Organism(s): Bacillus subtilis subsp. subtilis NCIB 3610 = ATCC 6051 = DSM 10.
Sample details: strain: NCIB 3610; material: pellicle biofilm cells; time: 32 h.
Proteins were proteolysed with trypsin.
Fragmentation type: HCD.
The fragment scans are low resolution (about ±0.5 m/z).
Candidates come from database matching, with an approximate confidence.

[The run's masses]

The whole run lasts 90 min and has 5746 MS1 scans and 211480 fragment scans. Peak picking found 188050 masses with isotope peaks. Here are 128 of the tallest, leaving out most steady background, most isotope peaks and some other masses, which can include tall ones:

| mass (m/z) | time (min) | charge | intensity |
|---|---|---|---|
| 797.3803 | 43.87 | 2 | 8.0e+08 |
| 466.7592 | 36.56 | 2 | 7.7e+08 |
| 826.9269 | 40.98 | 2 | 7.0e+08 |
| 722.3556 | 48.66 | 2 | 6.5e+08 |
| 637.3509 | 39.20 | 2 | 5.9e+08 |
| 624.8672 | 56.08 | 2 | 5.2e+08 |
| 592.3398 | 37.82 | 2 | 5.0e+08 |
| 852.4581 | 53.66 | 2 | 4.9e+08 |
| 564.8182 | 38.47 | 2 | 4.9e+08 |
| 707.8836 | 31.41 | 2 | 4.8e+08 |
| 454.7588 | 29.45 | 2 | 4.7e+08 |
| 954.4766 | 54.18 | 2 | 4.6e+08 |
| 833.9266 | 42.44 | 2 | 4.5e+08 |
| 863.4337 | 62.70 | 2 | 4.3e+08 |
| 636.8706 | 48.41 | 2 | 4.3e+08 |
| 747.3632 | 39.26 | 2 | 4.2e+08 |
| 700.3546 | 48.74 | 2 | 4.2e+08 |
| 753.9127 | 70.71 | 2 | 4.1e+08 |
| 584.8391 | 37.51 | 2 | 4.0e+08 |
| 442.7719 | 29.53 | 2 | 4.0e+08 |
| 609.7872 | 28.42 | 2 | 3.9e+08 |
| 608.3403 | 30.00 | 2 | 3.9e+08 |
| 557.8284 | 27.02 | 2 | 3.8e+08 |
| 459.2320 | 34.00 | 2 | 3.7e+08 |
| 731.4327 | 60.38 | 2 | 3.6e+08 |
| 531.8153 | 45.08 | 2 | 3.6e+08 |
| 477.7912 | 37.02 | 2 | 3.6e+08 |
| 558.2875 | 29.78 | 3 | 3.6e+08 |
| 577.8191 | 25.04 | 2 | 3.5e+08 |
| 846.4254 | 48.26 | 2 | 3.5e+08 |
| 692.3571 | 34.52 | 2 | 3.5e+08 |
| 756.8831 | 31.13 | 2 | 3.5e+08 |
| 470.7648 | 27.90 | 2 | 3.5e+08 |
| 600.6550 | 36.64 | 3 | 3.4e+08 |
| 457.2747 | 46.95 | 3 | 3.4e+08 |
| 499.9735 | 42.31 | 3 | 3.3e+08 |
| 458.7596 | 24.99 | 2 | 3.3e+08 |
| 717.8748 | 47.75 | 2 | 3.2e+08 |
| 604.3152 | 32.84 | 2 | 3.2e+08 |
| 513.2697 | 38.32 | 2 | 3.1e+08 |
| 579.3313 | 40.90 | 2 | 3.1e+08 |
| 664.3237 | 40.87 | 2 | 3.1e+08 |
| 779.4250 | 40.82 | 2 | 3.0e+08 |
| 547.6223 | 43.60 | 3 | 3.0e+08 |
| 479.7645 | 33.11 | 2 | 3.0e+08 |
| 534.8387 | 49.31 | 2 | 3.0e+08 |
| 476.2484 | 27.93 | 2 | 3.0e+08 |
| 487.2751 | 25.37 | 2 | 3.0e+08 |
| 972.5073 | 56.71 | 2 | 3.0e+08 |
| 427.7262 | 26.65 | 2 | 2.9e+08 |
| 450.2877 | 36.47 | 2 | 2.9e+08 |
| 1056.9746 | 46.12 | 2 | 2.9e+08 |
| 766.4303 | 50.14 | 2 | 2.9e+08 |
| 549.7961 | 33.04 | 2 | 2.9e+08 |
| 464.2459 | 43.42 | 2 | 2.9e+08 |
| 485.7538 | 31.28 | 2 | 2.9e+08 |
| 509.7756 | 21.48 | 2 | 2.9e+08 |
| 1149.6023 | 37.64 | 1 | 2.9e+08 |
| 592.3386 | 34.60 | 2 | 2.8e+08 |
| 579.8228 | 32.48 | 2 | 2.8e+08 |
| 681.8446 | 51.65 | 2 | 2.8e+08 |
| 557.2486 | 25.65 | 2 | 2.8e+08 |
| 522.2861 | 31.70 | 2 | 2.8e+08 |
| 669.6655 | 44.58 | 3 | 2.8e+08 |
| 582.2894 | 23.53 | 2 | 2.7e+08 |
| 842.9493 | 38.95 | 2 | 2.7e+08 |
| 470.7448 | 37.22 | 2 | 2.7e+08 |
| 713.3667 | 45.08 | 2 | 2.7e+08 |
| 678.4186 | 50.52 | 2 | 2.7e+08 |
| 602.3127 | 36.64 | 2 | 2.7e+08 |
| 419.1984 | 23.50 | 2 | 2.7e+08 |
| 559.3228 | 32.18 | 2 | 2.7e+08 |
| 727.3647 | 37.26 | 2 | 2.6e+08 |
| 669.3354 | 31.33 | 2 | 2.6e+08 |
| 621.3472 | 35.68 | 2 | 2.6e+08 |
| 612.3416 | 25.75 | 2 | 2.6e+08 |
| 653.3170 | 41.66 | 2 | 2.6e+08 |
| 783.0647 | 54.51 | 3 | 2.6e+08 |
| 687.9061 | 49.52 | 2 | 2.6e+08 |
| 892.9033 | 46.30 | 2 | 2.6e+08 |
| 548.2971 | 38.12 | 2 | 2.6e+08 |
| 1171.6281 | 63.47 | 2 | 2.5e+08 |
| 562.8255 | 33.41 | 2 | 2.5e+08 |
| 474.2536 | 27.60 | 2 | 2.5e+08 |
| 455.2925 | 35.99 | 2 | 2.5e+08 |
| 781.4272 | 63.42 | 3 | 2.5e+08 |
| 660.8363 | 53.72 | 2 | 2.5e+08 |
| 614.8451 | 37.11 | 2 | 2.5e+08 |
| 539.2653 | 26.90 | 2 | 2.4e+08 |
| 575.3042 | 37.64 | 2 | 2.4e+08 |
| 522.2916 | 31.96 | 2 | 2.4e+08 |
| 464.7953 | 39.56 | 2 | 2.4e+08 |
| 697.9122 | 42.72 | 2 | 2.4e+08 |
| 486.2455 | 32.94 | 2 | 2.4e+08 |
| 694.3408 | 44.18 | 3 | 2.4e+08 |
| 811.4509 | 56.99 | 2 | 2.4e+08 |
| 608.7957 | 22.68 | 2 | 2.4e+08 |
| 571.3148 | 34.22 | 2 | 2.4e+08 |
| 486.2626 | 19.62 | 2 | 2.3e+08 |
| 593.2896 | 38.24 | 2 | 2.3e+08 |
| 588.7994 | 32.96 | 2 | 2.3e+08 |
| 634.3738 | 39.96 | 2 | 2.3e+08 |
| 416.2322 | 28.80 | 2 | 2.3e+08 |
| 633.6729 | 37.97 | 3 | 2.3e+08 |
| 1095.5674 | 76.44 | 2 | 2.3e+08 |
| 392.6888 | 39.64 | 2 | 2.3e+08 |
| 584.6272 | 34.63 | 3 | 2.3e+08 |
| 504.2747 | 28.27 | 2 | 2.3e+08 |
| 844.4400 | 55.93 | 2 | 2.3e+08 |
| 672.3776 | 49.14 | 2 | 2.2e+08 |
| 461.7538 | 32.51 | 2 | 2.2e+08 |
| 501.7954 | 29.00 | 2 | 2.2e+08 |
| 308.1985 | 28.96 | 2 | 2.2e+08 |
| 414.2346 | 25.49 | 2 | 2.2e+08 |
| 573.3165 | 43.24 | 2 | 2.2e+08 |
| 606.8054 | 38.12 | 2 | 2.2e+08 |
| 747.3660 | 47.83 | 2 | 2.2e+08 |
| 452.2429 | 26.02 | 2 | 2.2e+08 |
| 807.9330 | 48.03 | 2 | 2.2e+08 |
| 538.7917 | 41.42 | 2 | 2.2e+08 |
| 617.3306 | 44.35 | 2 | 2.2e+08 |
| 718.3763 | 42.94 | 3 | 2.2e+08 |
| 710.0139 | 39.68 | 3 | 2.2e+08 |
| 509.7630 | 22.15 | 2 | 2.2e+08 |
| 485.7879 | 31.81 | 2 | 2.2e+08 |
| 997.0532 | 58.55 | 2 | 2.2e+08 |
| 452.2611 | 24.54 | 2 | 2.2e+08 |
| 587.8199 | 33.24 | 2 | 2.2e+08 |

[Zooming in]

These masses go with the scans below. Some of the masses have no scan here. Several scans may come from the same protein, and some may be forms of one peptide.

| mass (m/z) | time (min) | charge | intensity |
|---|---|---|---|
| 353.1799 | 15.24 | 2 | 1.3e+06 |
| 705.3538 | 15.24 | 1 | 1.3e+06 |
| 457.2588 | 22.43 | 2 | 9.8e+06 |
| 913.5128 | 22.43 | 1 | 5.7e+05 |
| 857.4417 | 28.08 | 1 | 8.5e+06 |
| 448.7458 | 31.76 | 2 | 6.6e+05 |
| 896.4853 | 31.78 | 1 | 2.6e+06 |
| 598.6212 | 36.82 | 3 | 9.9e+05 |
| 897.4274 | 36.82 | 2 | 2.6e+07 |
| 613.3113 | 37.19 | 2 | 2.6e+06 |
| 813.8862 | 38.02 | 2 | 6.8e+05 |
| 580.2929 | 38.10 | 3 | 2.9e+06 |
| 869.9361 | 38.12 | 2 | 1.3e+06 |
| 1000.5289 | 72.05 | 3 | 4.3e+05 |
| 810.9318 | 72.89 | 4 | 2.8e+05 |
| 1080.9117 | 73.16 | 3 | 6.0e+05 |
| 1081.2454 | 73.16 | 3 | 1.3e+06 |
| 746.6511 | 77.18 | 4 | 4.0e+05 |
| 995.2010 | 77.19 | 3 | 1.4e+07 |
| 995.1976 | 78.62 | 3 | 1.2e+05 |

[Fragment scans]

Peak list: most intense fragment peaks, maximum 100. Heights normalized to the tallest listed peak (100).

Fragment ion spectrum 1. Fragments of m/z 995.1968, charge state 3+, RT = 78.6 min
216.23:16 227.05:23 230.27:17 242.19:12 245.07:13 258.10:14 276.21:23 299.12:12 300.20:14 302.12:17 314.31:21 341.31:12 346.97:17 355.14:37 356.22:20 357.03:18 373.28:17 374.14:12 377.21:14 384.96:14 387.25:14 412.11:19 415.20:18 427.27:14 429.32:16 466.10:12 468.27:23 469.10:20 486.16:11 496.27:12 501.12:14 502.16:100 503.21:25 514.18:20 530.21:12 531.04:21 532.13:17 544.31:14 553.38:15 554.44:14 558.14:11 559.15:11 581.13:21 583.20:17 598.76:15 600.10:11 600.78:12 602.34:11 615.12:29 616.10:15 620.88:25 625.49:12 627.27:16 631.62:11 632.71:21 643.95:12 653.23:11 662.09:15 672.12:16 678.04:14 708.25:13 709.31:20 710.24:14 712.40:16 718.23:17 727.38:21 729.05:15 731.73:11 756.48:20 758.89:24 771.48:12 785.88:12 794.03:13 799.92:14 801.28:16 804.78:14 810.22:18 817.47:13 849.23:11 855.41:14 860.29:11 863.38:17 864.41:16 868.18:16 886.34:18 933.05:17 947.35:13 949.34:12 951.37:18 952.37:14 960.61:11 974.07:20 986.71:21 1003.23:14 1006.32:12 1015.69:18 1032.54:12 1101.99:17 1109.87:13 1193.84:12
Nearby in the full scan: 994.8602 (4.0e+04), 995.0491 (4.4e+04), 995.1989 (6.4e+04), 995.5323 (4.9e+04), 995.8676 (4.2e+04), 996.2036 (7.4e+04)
Possible sequences: {"ILQLLQTASAGEDMLIGQMELLLPEEK": "99%"}
Identified fragments:
y2 +EK	276.21
y4 +PE	502.16
b2 +IL	227.05
b3 +Q	355.14
b4 +L	468.27
b6 +LQ	709.31
b8-H2O	863.38
y4 M+1	503.21

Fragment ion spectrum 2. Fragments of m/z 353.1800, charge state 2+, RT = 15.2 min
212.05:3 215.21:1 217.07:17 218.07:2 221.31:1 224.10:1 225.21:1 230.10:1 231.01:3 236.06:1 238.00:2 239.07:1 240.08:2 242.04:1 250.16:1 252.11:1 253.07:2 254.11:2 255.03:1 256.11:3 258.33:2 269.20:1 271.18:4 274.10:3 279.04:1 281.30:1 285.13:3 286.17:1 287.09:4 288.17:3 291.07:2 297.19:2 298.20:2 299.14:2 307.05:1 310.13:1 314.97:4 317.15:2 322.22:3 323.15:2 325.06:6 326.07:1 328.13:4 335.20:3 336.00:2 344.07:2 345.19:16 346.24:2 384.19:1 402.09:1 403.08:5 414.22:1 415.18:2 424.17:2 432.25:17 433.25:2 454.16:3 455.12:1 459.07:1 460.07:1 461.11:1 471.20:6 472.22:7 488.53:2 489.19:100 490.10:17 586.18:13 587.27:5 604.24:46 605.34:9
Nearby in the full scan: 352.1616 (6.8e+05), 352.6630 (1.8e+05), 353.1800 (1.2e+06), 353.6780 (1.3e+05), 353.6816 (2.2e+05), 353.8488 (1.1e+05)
Possible sequences: {"TDGSGLR": "99%"}
Identified fragments:
y2 +LR	288.17
y3 +G	345.19
y4 +S	432.25
y5 +G	489.19
y6 +D	604.24
b2 +TD	217.07
b3 +G	274.10
y2-NH3	271.18
y3-NH3	328.13
y5-H2O	471.20
y5-NH3	472.22
y6-H2O	586.18
b3-H2O	256.11
y4 M+1	433.25
y5 M+1	490.10
y6 M+1	605.34

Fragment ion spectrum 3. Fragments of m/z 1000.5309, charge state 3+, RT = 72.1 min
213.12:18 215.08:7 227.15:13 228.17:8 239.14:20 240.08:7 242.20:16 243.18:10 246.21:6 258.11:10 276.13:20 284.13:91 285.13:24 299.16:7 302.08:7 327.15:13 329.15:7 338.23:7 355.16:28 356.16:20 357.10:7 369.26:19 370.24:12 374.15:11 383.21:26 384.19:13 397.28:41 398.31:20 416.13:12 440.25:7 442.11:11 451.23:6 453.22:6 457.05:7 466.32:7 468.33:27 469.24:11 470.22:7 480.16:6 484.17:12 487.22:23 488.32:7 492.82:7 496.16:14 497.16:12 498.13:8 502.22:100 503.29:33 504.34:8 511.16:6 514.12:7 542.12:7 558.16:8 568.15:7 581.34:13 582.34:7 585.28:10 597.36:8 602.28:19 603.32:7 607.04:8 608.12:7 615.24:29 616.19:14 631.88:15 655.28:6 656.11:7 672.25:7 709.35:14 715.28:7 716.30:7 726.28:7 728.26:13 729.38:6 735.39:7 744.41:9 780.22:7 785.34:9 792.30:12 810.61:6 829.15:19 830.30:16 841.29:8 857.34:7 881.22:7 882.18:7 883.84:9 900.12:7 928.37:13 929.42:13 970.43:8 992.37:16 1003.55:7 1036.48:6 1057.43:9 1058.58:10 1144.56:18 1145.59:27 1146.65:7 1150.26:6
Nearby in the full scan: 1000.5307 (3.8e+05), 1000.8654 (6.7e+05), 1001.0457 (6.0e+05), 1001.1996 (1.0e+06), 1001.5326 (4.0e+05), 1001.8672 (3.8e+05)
Relative to scan 1, this peptide measures about 16.00 Da heavier. Shared peaks include that scan's b2, b3, b4, b6, y2 and y4.
Possible sequences: {"ILQLLQTASAGEDM(+15.99)LIGQMELLLPEEK": "75%", "ILQLLQTASAGEDMLIGQM(+15.99)ELLLPEEK": "25%"}
These differ only in where the modification sits.
Identified fragments for the first candidate:
y2 +EK	276.13
y4 +PE	502.22
y5 +L	615.24
y6 +L	728.26
y8 +EL	970.43
b2 +IL	227.15
b3 +Q	355.16
b4 +L	468.33
b5 +L	581.34
b6 +Q	709.35
b7 +T	810.61
b14(2+)	744.41
y2-H2O	258.11
y4-H2O	484.17
y5-H2O	597.36
b3-NH3	338.23
b4-NH3	451.23
a3	327.15
a4	440.25
b4 M+1	469.24
y4 M+1	503.29
y5 M+1	616.19
y6 M+1	729.38

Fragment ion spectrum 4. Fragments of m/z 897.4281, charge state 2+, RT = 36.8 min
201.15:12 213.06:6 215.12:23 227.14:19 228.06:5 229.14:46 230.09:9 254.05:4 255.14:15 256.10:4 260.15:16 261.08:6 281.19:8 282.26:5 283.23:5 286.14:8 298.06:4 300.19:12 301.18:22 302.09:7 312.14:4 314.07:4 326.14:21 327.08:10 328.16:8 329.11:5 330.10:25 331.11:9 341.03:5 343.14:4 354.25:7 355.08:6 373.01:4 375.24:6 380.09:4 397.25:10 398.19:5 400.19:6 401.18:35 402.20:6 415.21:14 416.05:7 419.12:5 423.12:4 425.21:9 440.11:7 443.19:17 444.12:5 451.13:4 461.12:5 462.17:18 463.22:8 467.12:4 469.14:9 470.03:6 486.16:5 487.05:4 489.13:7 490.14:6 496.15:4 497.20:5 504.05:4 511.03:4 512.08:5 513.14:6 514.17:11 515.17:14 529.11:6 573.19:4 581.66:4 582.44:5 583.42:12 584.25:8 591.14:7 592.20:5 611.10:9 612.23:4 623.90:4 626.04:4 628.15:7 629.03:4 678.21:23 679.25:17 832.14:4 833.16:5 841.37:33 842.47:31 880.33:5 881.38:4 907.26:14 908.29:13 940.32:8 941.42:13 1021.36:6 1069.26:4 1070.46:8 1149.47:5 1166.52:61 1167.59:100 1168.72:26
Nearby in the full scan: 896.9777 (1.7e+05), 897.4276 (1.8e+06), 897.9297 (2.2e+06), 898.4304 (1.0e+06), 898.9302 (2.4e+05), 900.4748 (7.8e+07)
Possible sequences: {"IDVDANPEVYSESDIK": "99%"}
Identified fragments:
y2 +IK	260.15
y3 +D	375.24
y4 +S	462.17
y6 +SE	678.21
y7 +Y	841.37
y8 +V	940.32
y10 +PE	1166.52
b2 +ID	229.14
b3 +V	328.16
b4 +D	443.19
b5 +A	514.17
y10-NH3	1149.47
b4-H2O	425.21
b5-H2O	496.15
a2	201.15
a3	300.19
a4	415.21
a5	486.16
y4 M+1	463.22

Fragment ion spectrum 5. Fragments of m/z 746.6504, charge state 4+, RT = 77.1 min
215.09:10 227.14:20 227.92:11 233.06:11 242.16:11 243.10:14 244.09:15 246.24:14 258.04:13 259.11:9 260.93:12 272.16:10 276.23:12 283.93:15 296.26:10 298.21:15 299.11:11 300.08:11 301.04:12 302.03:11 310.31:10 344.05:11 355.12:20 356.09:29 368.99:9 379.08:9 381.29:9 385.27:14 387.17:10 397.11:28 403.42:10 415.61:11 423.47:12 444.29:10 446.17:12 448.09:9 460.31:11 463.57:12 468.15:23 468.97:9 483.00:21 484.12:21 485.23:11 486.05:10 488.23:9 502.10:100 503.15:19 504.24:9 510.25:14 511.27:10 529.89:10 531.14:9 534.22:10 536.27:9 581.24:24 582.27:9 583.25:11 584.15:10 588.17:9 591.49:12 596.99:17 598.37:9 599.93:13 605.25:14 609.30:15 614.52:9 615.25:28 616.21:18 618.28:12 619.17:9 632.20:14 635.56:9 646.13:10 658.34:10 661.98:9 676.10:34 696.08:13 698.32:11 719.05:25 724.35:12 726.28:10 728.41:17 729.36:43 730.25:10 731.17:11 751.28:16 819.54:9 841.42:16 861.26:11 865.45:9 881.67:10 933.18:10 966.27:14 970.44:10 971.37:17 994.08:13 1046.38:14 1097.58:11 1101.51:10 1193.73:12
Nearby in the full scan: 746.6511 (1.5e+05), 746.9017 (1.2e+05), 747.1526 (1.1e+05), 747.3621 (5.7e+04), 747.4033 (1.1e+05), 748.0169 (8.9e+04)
Same neutral mass as scan 1, in a different charge state. Recurring here: that scan's b2, b3, b4, y2 and y4.
Possible sequences: {"ILQLLQTASAGEDMLIGQMELLLPEEK": "90%"}
Identified fragments:
y2 +EK	276.23
y4 +PE	502.10
y5 +L	615.25
y6 +L	728.41
y7 +L	841.42
y8 +E	970.44
y9 +M	1101.51
b2 +IL	227.14
b3 +Q	355.12
b4 +L	468.15
b5 +L	581.24
b4 M+1	468.97
y4 M+1	503.15
b5 M+1	582.27

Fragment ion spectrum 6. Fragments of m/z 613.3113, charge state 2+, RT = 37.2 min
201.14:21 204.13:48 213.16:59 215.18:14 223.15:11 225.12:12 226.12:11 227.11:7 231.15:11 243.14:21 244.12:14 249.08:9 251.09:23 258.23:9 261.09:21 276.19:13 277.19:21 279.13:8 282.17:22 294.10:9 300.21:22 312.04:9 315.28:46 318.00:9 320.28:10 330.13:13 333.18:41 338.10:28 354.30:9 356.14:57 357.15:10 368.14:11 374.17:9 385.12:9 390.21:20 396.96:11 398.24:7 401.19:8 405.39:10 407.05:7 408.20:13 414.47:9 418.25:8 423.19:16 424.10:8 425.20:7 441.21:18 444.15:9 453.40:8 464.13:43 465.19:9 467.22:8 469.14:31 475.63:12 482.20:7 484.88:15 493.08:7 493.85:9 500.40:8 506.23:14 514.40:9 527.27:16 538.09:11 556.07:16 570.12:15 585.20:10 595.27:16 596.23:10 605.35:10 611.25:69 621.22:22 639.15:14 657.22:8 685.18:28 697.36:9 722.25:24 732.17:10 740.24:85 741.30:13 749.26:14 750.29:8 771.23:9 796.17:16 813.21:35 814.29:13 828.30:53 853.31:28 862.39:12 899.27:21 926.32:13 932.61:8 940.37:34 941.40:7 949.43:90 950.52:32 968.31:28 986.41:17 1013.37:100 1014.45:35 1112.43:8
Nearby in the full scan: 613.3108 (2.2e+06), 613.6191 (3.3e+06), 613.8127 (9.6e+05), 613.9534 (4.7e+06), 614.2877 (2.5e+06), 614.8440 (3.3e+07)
Possible sequences: {"LVSLQDM(+15.99)FEK": "99%"}
Identified fragments:
y2 +EK	276.19
y3 +F	423.19
y4 +M(+15.99)	570.12
y5 +D	685.18
y6 +Q	813.21
y6(2+)	407.05
y7 +L	926.32
y7(2+)	464.13
y8 +S	1013.37
y9 +V	1112.43
b2 +LV	213.16
b3 +S	300.21
y6-H2O(2+)	398.24
b3-H2O	282.17
b8-H2O	932.61
y6 M+1	814.29
y8 M+1	1014.45

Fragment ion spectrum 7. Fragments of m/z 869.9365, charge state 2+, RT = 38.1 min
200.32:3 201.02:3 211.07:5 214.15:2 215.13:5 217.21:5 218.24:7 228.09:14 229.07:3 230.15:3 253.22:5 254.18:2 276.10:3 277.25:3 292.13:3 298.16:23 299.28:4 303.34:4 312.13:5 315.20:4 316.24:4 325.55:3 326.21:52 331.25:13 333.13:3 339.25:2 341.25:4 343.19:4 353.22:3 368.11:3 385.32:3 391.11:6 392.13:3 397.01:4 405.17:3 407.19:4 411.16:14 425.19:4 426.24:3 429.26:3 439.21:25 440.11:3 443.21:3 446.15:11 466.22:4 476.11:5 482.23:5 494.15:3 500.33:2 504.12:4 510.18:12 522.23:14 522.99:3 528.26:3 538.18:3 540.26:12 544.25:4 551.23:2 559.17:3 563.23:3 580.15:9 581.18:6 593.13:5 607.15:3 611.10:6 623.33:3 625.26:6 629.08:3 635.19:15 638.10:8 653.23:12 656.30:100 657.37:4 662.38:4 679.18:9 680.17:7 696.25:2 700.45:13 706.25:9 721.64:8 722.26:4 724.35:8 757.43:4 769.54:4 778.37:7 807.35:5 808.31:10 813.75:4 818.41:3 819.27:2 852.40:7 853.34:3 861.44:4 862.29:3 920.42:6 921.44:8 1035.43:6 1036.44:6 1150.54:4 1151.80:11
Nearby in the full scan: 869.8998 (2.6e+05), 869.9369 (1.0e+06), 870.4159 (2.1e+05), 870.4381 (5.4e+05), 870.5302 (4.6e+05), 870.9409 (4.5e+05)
Possible sequences: {"IALMC(+57.02)DDIQVNYRK": "99%"}
Identified fragments:
y3 +YRK	466.22
y4 +N	580.15
y5 +V	679.18
y6 +Q	807.35
y7 +I	920.42
y8 +D	1035.43
y9 +D	1150.54
y10(2+) +C(+57.02)	656.30
b3 +IAL	298.16
b4 +M	429.26
b4-H2O	411.16

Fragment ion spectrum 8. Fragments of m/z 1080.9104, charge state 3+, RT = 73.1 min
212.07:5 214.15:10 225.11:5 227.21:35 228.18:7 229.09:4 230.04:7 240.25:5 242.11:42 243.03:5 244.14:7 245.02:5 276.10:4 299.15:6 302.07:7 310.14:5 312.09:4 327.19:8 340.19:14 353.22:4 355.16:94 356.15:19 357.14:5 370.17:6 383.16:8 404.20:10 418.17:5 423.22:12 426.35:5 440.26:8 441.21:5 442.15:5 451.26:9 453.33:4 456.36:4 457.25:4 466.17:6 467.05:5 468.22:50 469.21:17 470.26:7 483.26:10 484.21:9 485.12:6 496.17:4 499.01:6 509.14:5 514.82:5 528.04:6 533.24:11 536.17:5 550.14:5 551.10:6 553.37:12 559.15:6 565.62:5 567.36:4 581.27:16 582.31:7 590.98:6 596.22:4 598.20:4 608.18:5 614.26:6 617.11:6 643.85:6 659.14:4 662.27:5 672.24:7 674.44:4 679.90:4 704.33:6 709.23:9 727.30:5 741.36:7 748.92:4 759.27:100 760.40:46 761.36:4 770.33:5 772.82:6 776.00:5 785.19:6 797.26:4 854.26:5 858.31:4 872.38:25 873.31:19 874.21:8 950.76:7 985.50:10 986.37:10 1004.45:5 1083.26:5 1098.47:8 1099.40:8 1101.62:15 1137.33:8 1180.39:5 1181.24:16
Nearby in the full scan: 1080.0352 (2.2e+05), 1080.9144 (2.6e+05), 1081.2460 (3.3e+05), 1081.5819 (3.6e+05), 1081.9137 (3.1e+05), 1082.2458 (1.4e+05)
Against scan 5, this peptide measures about 257.14 Da heavier. Shared peaks include that scan's b2, b3, b4, b5 and y2. Moved by the same mass: scan 5's y4 to 759.27 (y6 here), y5 to 872.38 (y7 here), y6 to 985.50 (y8 here), y7 to 1098.47 (y9 here).
Possible sequences: {"ILQLLQTASAGEDMLIGQMELLLPEEKEK": "99%"}
Identified fragments:
y2 +EK	276.10
y3 +K	404.20
y4 +E	533.24
y5 +E	662.27
y6 +P	759.27
y7 +L	872.38
y8 +L	985.50
y9 +L	1098.47
y19(2+)	1101.62
b2 +IL	227.21
b3 +Q	355.16
b4 +L	468.22
b5 +L	581.27
b4-NH3	451.26
a3	327.19
a4	440.26
a5	553.37
b3 M+1	356.15
b4 M+1	469.21
b5 M+1	582.31
y6 M+1	760.40

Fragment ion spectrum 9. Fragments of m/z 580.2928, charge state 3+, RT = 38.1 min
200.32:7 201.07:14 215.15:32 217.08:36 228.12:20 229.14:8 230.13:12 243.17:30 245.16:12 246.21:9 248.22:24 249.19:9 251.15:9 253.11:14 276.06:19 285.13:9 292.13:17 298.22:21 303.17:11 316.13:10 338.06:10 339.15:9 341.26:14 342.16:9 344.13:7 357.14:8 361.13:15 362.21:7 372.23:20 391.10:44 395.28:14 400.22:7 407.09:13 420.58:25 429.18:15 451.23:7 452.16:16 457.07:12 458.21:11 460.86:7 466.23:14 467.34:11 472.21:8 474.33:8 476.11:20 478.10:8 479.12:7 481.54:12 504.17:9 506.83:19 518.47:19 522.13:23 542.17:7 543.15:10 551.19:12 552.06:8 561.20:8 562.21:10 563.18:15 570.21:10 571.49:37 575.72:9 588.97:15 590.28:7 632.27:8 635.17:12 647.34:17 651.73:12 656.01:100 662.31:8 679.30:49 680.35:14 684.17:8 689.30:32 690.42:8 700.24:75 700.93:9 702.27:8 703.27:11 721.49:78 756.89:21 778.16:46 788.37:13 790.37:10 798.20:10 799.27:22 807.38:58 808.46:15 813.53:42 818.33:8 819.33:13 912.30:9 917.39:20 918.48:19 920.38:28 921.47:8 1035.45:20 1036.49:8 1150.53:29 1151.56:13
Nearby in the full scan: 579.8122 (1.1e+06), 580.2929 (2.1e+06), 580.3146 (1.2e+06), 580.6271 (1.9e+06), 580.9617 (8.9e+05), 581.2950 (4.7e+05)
The same neutral mass as scan 7, in a different charge state and at about the same time. Recurring here: that scan's b4, y3, y5, y6, y7, y8, y9 and y10(2+).
Possible sequences: {"IALMC(+57.02)DDIQVNYRK": "99%"}
Identified fragments:
y2 +RK	303.17
y3 +Y	466.23
y5 +VN	679.30
y6 +Q	807.38
y7 +I	920.38
y7(2+)	460.86
y8 +D	1035.45
y8(2+)	518.47
y9 +D	1150.53
y9(2+)	575.72
y10(2+) +C(+57.02)	656.01
y11(2+) +M	721.49
y12(2+) +L	778.16
y13(2+) +A	813.53
b3 +IAL	298.22
b4 +M	429.18
b4(2+)	215.15
b7 +C(+57.02)DD	819.33
y2-H2O	285.13
y4-H2O	562.21
y5-NH3	662.31
y6-NH3	790.37
b10-H2O(2+)	571.49
a5	561.20
y5 M+1	680.35
y6 M+1	808.46
y7 M+1	921.47
y8 M+1	1036.49
y9 M+1	1151.56

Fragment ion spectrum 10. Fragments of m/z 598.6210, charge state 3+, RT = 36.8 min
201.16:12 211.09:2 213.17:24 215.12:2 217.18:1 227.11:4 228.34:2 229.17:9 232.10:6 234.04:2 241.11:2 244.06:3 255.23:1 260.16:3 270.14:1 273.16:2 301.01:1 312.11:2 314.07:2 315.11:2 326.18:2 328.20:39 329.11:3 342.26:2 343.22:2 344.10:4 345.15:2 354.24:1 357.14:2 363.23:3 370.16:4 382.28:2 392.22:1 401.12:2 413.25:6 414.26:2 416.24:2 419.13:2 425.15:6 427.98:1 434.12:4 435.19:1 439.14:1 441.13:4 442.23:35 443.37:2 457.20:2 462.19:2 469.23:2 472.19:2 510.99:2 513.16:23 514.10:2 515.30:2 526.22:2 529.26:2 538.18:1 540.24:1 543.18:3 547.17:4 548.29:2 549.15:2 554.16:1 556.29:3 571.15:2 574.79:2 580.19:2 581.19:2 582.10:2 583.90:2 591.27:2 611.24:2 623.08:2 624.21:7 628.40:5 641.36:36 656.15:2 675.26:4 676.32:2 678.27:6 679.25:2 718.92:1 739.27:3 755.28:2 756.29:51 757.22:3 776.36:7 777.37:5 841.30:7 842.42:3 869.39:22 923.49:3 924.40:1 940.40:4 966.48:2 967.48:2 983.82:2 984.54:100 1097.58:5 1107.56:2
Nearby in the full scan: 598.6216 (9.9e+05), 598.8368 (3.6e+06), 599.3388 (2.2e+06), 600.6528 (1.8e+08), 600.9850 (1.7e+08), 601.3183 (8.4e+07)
Same neutral mass as scan 4, in a different charge state and at about the same time. Recurring here: scan 4's b2, b3, y2, y6, y7 and y8.
Possible sequences: {"IDVDANPEVYSESDIK": "99%"}
Identified fragments:
y2 +IK	260.16
y6	678.27
y7 +Y	841.30
y8 +V	940.40
y10(2+) +PE	583.90
b2 +ID	229.17
b3 +V	328.20
b6 +DAN	628.40
b4-H2O	425.15
b4-H2O(2+)	213.17
b6-NH3	611.24
a2	201.16
y6 M+1	679.25
y7 M+1	842.42

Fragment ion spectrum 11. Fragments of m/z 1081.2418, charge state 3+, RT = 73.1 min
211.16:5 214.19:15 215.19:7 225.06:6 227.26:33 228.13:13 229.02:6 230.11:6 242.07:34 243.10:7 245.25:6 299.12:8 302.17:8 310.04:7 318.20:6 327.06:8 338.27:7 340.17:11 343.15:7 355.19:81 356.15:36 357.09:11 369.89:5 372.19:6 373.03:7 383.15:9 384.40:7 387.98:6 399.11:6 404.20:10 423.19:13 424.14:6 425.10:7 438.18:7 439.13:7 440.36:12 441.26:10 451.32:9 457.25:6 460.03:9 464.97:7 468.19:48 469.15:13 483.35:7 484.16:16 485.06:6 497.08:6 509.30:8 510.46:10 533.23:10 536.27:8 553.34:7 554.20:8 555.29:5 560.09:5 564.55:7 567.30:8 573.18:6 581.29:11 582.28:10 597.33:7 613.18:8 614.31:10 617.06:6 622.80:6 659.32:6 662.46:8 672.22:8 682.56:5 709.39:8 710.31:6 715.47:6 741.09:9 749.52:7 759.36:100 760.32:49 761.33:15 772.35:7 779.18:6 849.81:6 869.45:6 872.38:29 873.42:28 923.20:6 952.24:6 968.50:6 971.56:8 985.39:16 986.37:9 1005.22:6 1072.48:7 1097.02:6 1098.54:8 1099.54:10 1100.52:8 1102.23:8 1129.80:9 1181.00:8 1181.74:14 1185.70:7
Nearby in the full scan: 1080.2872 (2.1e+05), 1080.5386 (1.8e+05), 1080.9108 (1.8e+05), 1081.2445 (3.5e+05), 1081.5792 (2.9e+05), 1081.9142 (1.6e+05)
Possible sequences: {"ILQLLQTASAGEDMLIGQMELLLPEEKEK as its M+1 isotope": "80%", "ILQLLQTASAGEDMLIGQ(+0.98)MELLLPEEKEK": "15%"}
A deamidated peptide is hard to tell from a heavier isotope of the unmodified one.
Identified fragments for the first candidate:
y3 +KEK	404.20
y4 +E	533.23
y6 +PE	759.36
y7 +L	872.38
y8 +L	985.39
y9 +L	1098.54
y10(2+) +E	614.31
y21(2+)	1181.00
b2 +IL	227.26
b3 +Q	355.19
b4 +L	468.19
b5 +L	581.29
b6 +Q	709.39
b4-NH3	451.32
b4 M+1	469.15
y6 M+1	760.32
y8 M+1	986.37

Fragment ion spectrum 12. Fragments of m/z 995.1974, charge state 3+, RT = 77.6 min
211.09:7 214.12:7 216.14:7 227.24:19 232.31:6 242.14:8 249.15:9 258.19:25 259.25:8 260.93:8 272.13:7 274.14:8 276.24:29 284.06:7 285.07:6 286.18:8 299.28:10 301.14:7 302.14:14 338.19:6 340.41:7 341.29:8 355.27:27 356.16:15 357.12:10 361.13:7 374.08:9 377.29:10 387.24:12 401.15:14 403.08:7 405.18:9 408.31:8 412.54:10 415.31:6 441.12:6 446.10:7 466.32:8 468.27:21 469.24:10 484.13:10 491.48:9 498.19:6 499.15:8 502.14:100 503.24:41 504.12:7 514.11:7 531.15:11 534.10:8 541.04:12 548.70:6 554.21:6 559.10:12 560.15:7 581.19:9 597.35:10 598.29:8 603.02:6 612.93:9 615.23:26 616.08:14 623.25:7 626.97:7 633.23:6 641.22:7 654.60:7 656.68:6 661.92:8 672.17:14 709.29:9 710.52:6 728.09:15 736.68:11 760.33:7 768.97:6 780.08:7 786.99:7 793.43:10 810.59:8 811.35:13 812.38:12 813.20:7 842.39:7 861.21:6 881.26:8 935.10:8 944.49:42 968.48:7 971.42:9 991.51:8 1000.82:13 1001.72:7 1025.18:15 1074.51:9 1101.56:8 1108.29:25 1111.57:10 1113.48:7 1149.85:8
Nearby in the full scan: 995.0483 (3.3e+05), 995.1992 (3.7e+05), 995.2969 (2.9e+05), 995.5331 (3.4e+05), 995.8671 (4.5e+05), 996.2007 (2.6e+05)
Same precursor as scan 1. Recurring here: scan 1's b2, b3, b4, b6, y2 and y4.
Possible sequences: {"ILQLLQTASAGEDMLIGQMELLLPEEK": "99%"}
Identified fragments:
y2 +EK	276.24
y3 +E	405.18
y4 +P	502.14
y5 +L	615.23
y9	1101.56
y16(2+)	944.49
b2 +IL	227.24
b3 +Q	355.27
b4 +L	468.27
b5 +L	581.19
b6 +Q	709.29
b7 +T	810.59
b9 +AS	968.48
b14(2+)	736.68
y2-H2O	258.19
y4-H2O	484.13
y5-H2O	597.35
b3-NH3	338.19
b13-H2O(2+)	661.92
y4 M+1	503.24
y5 M+1	616.08

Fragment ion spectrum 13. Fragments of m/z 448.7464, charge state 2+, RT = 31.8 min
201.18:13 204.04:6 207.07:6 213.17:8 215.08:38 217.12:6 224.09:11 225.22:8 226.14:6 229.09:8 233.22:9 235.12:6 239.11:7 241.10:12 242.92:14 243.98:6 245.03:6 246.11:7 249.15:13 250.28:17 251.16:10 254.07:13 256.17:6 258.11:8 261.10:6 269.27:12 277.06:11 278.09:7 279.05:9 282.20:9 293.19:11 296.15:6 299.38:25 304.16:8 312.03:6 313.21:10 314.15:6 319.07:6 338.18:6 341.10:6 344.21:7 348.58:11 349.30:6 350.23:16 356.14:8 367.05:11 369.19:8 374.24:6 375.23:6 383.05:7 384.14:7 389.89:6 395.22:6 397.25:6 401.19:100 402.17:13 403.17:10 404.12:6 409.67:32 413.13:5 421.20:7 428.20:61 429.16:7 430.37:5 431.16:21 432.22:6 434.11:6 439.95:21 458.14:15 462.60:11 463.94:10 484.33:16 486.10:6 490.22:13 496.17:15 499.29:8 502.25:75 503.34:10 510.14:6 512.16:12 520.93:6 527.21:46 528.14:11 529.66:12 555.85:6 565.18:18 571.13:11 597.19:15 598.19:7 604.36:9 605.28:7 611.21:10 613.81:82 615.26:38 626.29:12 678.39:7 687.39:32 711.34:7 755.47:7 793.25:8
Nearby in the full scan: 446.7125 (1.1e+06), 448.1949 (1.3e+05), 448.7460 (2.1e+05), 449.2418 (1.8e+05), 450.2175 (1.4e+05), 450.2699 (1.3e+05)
Possible sequences: {"(-17.03)-QAVLTPER": "90%"}
Identified fragments:
y2 +ER	304.16
y3 +P	401.19
y4 +T	502.25
y5 +L	615.26
b3 +(-17.03)-QAV	282.20
b4 +L	395.22
b5 +T	496.17
a3	254.07
precursor-H2O(2+)	439.95
y3 M+1	402.17
y4 M+1	503.34

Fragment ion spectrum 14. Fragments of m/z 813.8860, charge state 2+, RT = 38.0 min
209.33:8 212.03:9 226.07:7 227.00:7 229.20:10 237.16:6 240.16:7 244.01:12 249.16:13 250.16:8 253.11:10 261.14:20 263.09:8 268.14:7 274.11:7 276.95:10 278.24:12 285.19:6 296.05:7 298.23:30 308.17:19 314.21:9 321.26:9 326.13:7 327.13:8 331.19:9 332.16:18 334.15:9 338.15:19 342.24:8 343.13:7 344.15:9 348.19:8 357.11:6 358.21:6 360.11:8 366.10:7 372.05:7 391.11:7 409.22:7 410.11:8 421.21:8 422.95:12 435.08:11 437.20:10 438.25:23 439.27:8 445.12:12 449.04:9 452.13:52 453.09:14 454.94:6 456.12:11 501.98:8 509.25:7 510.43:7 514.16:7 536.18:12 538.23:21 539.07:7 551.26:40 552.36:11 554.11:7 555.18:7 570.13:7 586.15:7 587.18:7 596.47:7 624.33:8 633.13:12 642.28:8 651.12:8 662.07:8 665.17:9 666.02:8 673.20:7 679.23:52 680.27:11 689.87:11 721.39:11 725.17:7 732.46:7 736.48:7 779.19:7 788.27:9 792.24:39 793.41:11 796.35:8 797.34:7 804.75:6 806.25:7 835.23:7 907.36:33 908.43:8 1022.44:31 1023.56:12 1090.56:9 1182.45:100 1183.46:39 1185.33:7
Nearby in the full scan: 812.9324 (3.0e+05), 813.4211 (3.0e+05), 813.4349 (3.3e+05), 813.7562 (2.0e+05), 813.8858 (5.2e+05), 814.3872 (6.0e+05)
Possible sequences: {"IALM(+15.99)C(+57.02)DDIQVNYR": "99%"}
Identified fragments:
y2 +YR	338.15
y3 +N	452.13
y4 +V	551.26
y5 +Q	679.23
y6 +I	792.24
y7 +D	907.36
y8 +D	1022.44
y9 +C(+57.02)	1182.45
y10(2+) +M(+15.99)	665.17
b3 +IAL	298.23
b4 +M(+15.99)	445.12
b7 +C(+57.02)DD	835.23
b5-H2O	587.18
y3 M+1	453.09
y4 M+1	552.36
y5 M+1	680.27
y6 M+1	793.41
y7 M+1	908.43
y8 M+1	1023.56
y9 M+1	1183.46

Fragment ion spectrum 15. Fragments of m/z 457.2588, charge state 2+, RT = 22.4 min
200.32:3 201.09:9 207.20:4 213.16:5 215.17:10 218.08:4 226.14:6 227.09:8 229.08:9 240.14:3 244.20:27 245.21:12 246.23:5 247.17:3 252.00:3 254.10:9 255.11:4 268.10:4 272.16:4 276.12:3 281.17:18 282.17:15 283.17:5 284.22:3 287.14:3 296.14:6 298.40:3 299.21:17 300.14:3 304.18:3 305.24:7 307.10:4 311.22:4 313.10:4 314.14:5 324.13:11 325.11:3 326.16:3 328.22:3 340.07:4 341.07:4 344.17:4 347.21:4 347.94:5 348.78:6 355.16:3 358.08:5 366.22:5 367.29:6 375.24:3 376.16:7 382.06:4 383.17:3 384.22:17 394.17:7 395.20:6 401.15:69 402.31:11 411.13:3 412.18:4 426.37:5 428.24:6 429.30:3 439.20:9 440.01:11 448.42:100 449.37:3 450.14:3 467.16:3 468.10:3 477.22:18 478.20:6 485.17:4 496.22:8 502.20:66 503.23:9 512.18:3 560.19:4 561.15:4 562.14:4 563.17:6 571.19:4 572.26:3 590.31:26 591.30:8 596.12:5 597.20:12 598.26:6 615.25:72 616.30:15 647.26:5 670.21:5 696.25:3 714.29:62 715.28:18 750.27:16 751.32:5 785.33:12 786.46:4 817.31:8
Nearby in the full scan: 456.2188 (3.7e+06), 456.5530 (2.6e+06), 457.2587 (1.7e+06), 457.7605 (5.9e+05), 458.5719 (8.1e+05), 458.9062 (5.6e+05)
Compared with scan 13, this peptide measures about 17.02 Da heavier. Shared peaks include that scan's y2, y3, y4 and y5. Moved by the same mass: that scan's b4 to 412.18.
Possible sequences: {"QAVLTPER": "99%"}
Identified fragments:
y2 +ER	304.18
y3 +P	401.15
y4 +T	502.20
y5 +L	615.25
y6 +V	714.29
y7 +A	785.33
b4	412.18
b3-H2O	281.17
b4-H2O	394.17
b5-NH3	496.22
b3 or y5-H2O(2+)	299.21
precursor-H2O(2+)	448.42
y3 M+1	402.31
y4 M+1	503.23
y5 M+1	616.30
y6 M+1	715.28
y7 M+1	786.46

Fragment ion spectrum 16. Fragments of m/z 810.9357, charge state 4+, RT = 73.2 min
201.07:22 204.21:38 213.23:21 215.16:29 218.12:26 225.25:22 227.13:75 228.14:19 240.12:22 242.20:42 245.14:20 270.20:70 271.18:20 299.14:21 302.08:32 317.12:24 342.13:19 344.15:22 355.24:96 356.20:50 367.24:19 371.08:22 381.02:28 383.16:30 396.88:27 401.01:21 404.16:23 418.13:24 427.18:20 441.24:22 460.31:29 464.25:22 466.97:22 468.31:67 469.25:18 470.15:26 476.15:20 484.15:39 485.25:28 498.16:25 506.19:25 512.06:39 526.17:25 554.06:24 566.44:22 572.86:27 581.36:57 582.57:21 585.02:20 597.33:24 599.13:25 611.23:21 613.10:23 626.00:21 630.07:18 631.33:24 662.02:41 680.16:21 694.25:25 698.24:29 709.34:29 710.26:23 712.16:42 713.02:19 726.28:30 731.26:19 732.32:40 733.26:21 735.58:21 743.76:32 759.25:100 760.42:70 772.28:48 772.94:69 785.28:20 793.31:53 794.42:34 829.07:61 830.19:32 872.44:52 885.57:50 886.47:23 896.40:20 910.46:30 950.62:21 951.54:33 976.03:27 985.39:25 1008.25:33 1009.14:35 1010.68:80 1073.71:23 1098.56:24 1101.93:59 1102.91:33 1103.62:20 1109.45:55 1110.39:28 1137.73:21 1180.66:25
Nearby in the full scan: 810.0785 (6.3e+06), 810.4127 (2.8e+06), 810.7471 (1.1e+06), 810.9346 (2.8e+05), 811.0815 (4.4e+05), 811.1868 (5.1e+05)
Same neutral mass as scan 8, in a different charge state and at about the same time. Shared peaks include that scan's b4, b5, y3, y6, y7, y8, y9 and y19(2+).
Possible sequences: {"ILQLLQTASAGEDMLIGQMELLLPEEKEK": "99%"}
Identified fragments:
y3 +KEK	404.16
y6 +PEE	759.25
y7 +L	872.44
y8 +L	985.39
y9 +L	1098.56
y14(2+)	829.07
y15(2+) +L	885.57
y19(2+)	1101.93
y21(2+) +SA	1180.66
b2 +IL	227.13
b3 +Q	355.24
b4 +L	468.31
b5 +L	581.36
b6 +Q	709.34
b15(2+)	793.31
b4 M+1	469.25

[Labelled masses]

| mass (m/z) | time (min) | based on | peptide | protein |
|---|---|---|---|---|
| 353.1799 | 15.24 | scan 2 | TDGSGLR | dhbF |
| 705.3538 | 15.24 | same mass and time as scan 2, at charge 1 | TDGSGLR | dhbF |
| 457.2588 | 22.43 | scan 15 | QAVLTPER | dhbF |
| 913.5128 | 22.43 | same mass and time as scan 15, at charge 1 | QAVLTPER | dhbF |
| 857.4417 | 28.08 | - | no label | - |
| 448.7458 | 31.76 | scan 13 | (-17.03)-QAVLTPER | dhbF |
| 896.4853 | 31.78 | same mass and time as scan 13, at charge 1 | (-17.03)-QAVLTPER | dhbF |
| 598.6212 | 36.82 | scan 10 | IDVDANPEVYSESDIK | dhbF |
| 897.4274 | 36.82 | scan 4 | IDVDANPEVYSESDIK | dhbF |
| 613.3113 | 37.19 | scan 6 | LVSLQDM(+15.99)FEK | dhbF |
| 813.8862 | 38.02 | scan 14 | IALM(+15.99)C(+57.02)DDIQVNYR | dhbF |
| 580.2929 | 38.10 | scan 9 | IALMC(+57.02)DDIQVNYRK | dhbF |
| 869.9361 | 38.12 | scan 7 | IALMC(+57.02)DDIQVNYRK | dhbF |
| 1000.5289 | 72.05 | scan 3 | ILQLLQTASAGEDM(+15.99)LIGQMELLLPEEK (site uncertain) | dhbF |
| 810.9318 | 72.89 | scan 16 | ILQLLQTASAGEDMLIGQMELLLPEEKEK | dhbF |
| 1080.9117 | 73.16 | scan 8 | ILQLLQTASAGEDMLIGQMELLLPEEKEK | dhbF |
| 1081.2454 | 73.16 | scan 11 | ILQLLQTASAGEDMLIGQMELLLPEEKEK as its M+1 isotope (uncertain) | dhbF |
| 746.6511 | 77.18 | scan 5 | ILQLLQTASAGEDMLIGQMELLLPEEK | dhbF |
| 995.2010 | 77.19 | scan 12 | ILQLLQTASAGEDMLIGQMELLLPEEK | dhbF |
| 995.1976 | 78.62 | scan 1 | ILQLLQTASAGEDMLIGQMELLLPEEK | dhbF |

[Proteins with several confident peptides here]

- Scans 1, 2, 3, 4, 5, 6, 7, 8, 9, 10, 11, 12, 13, 14, 15 and 16: 8 peptides of Dimodular nonribosomal peptide synthase (dhbF, P45745). These scans cover residues 387-409, 415-443 and 457-488 of its 2378 residues.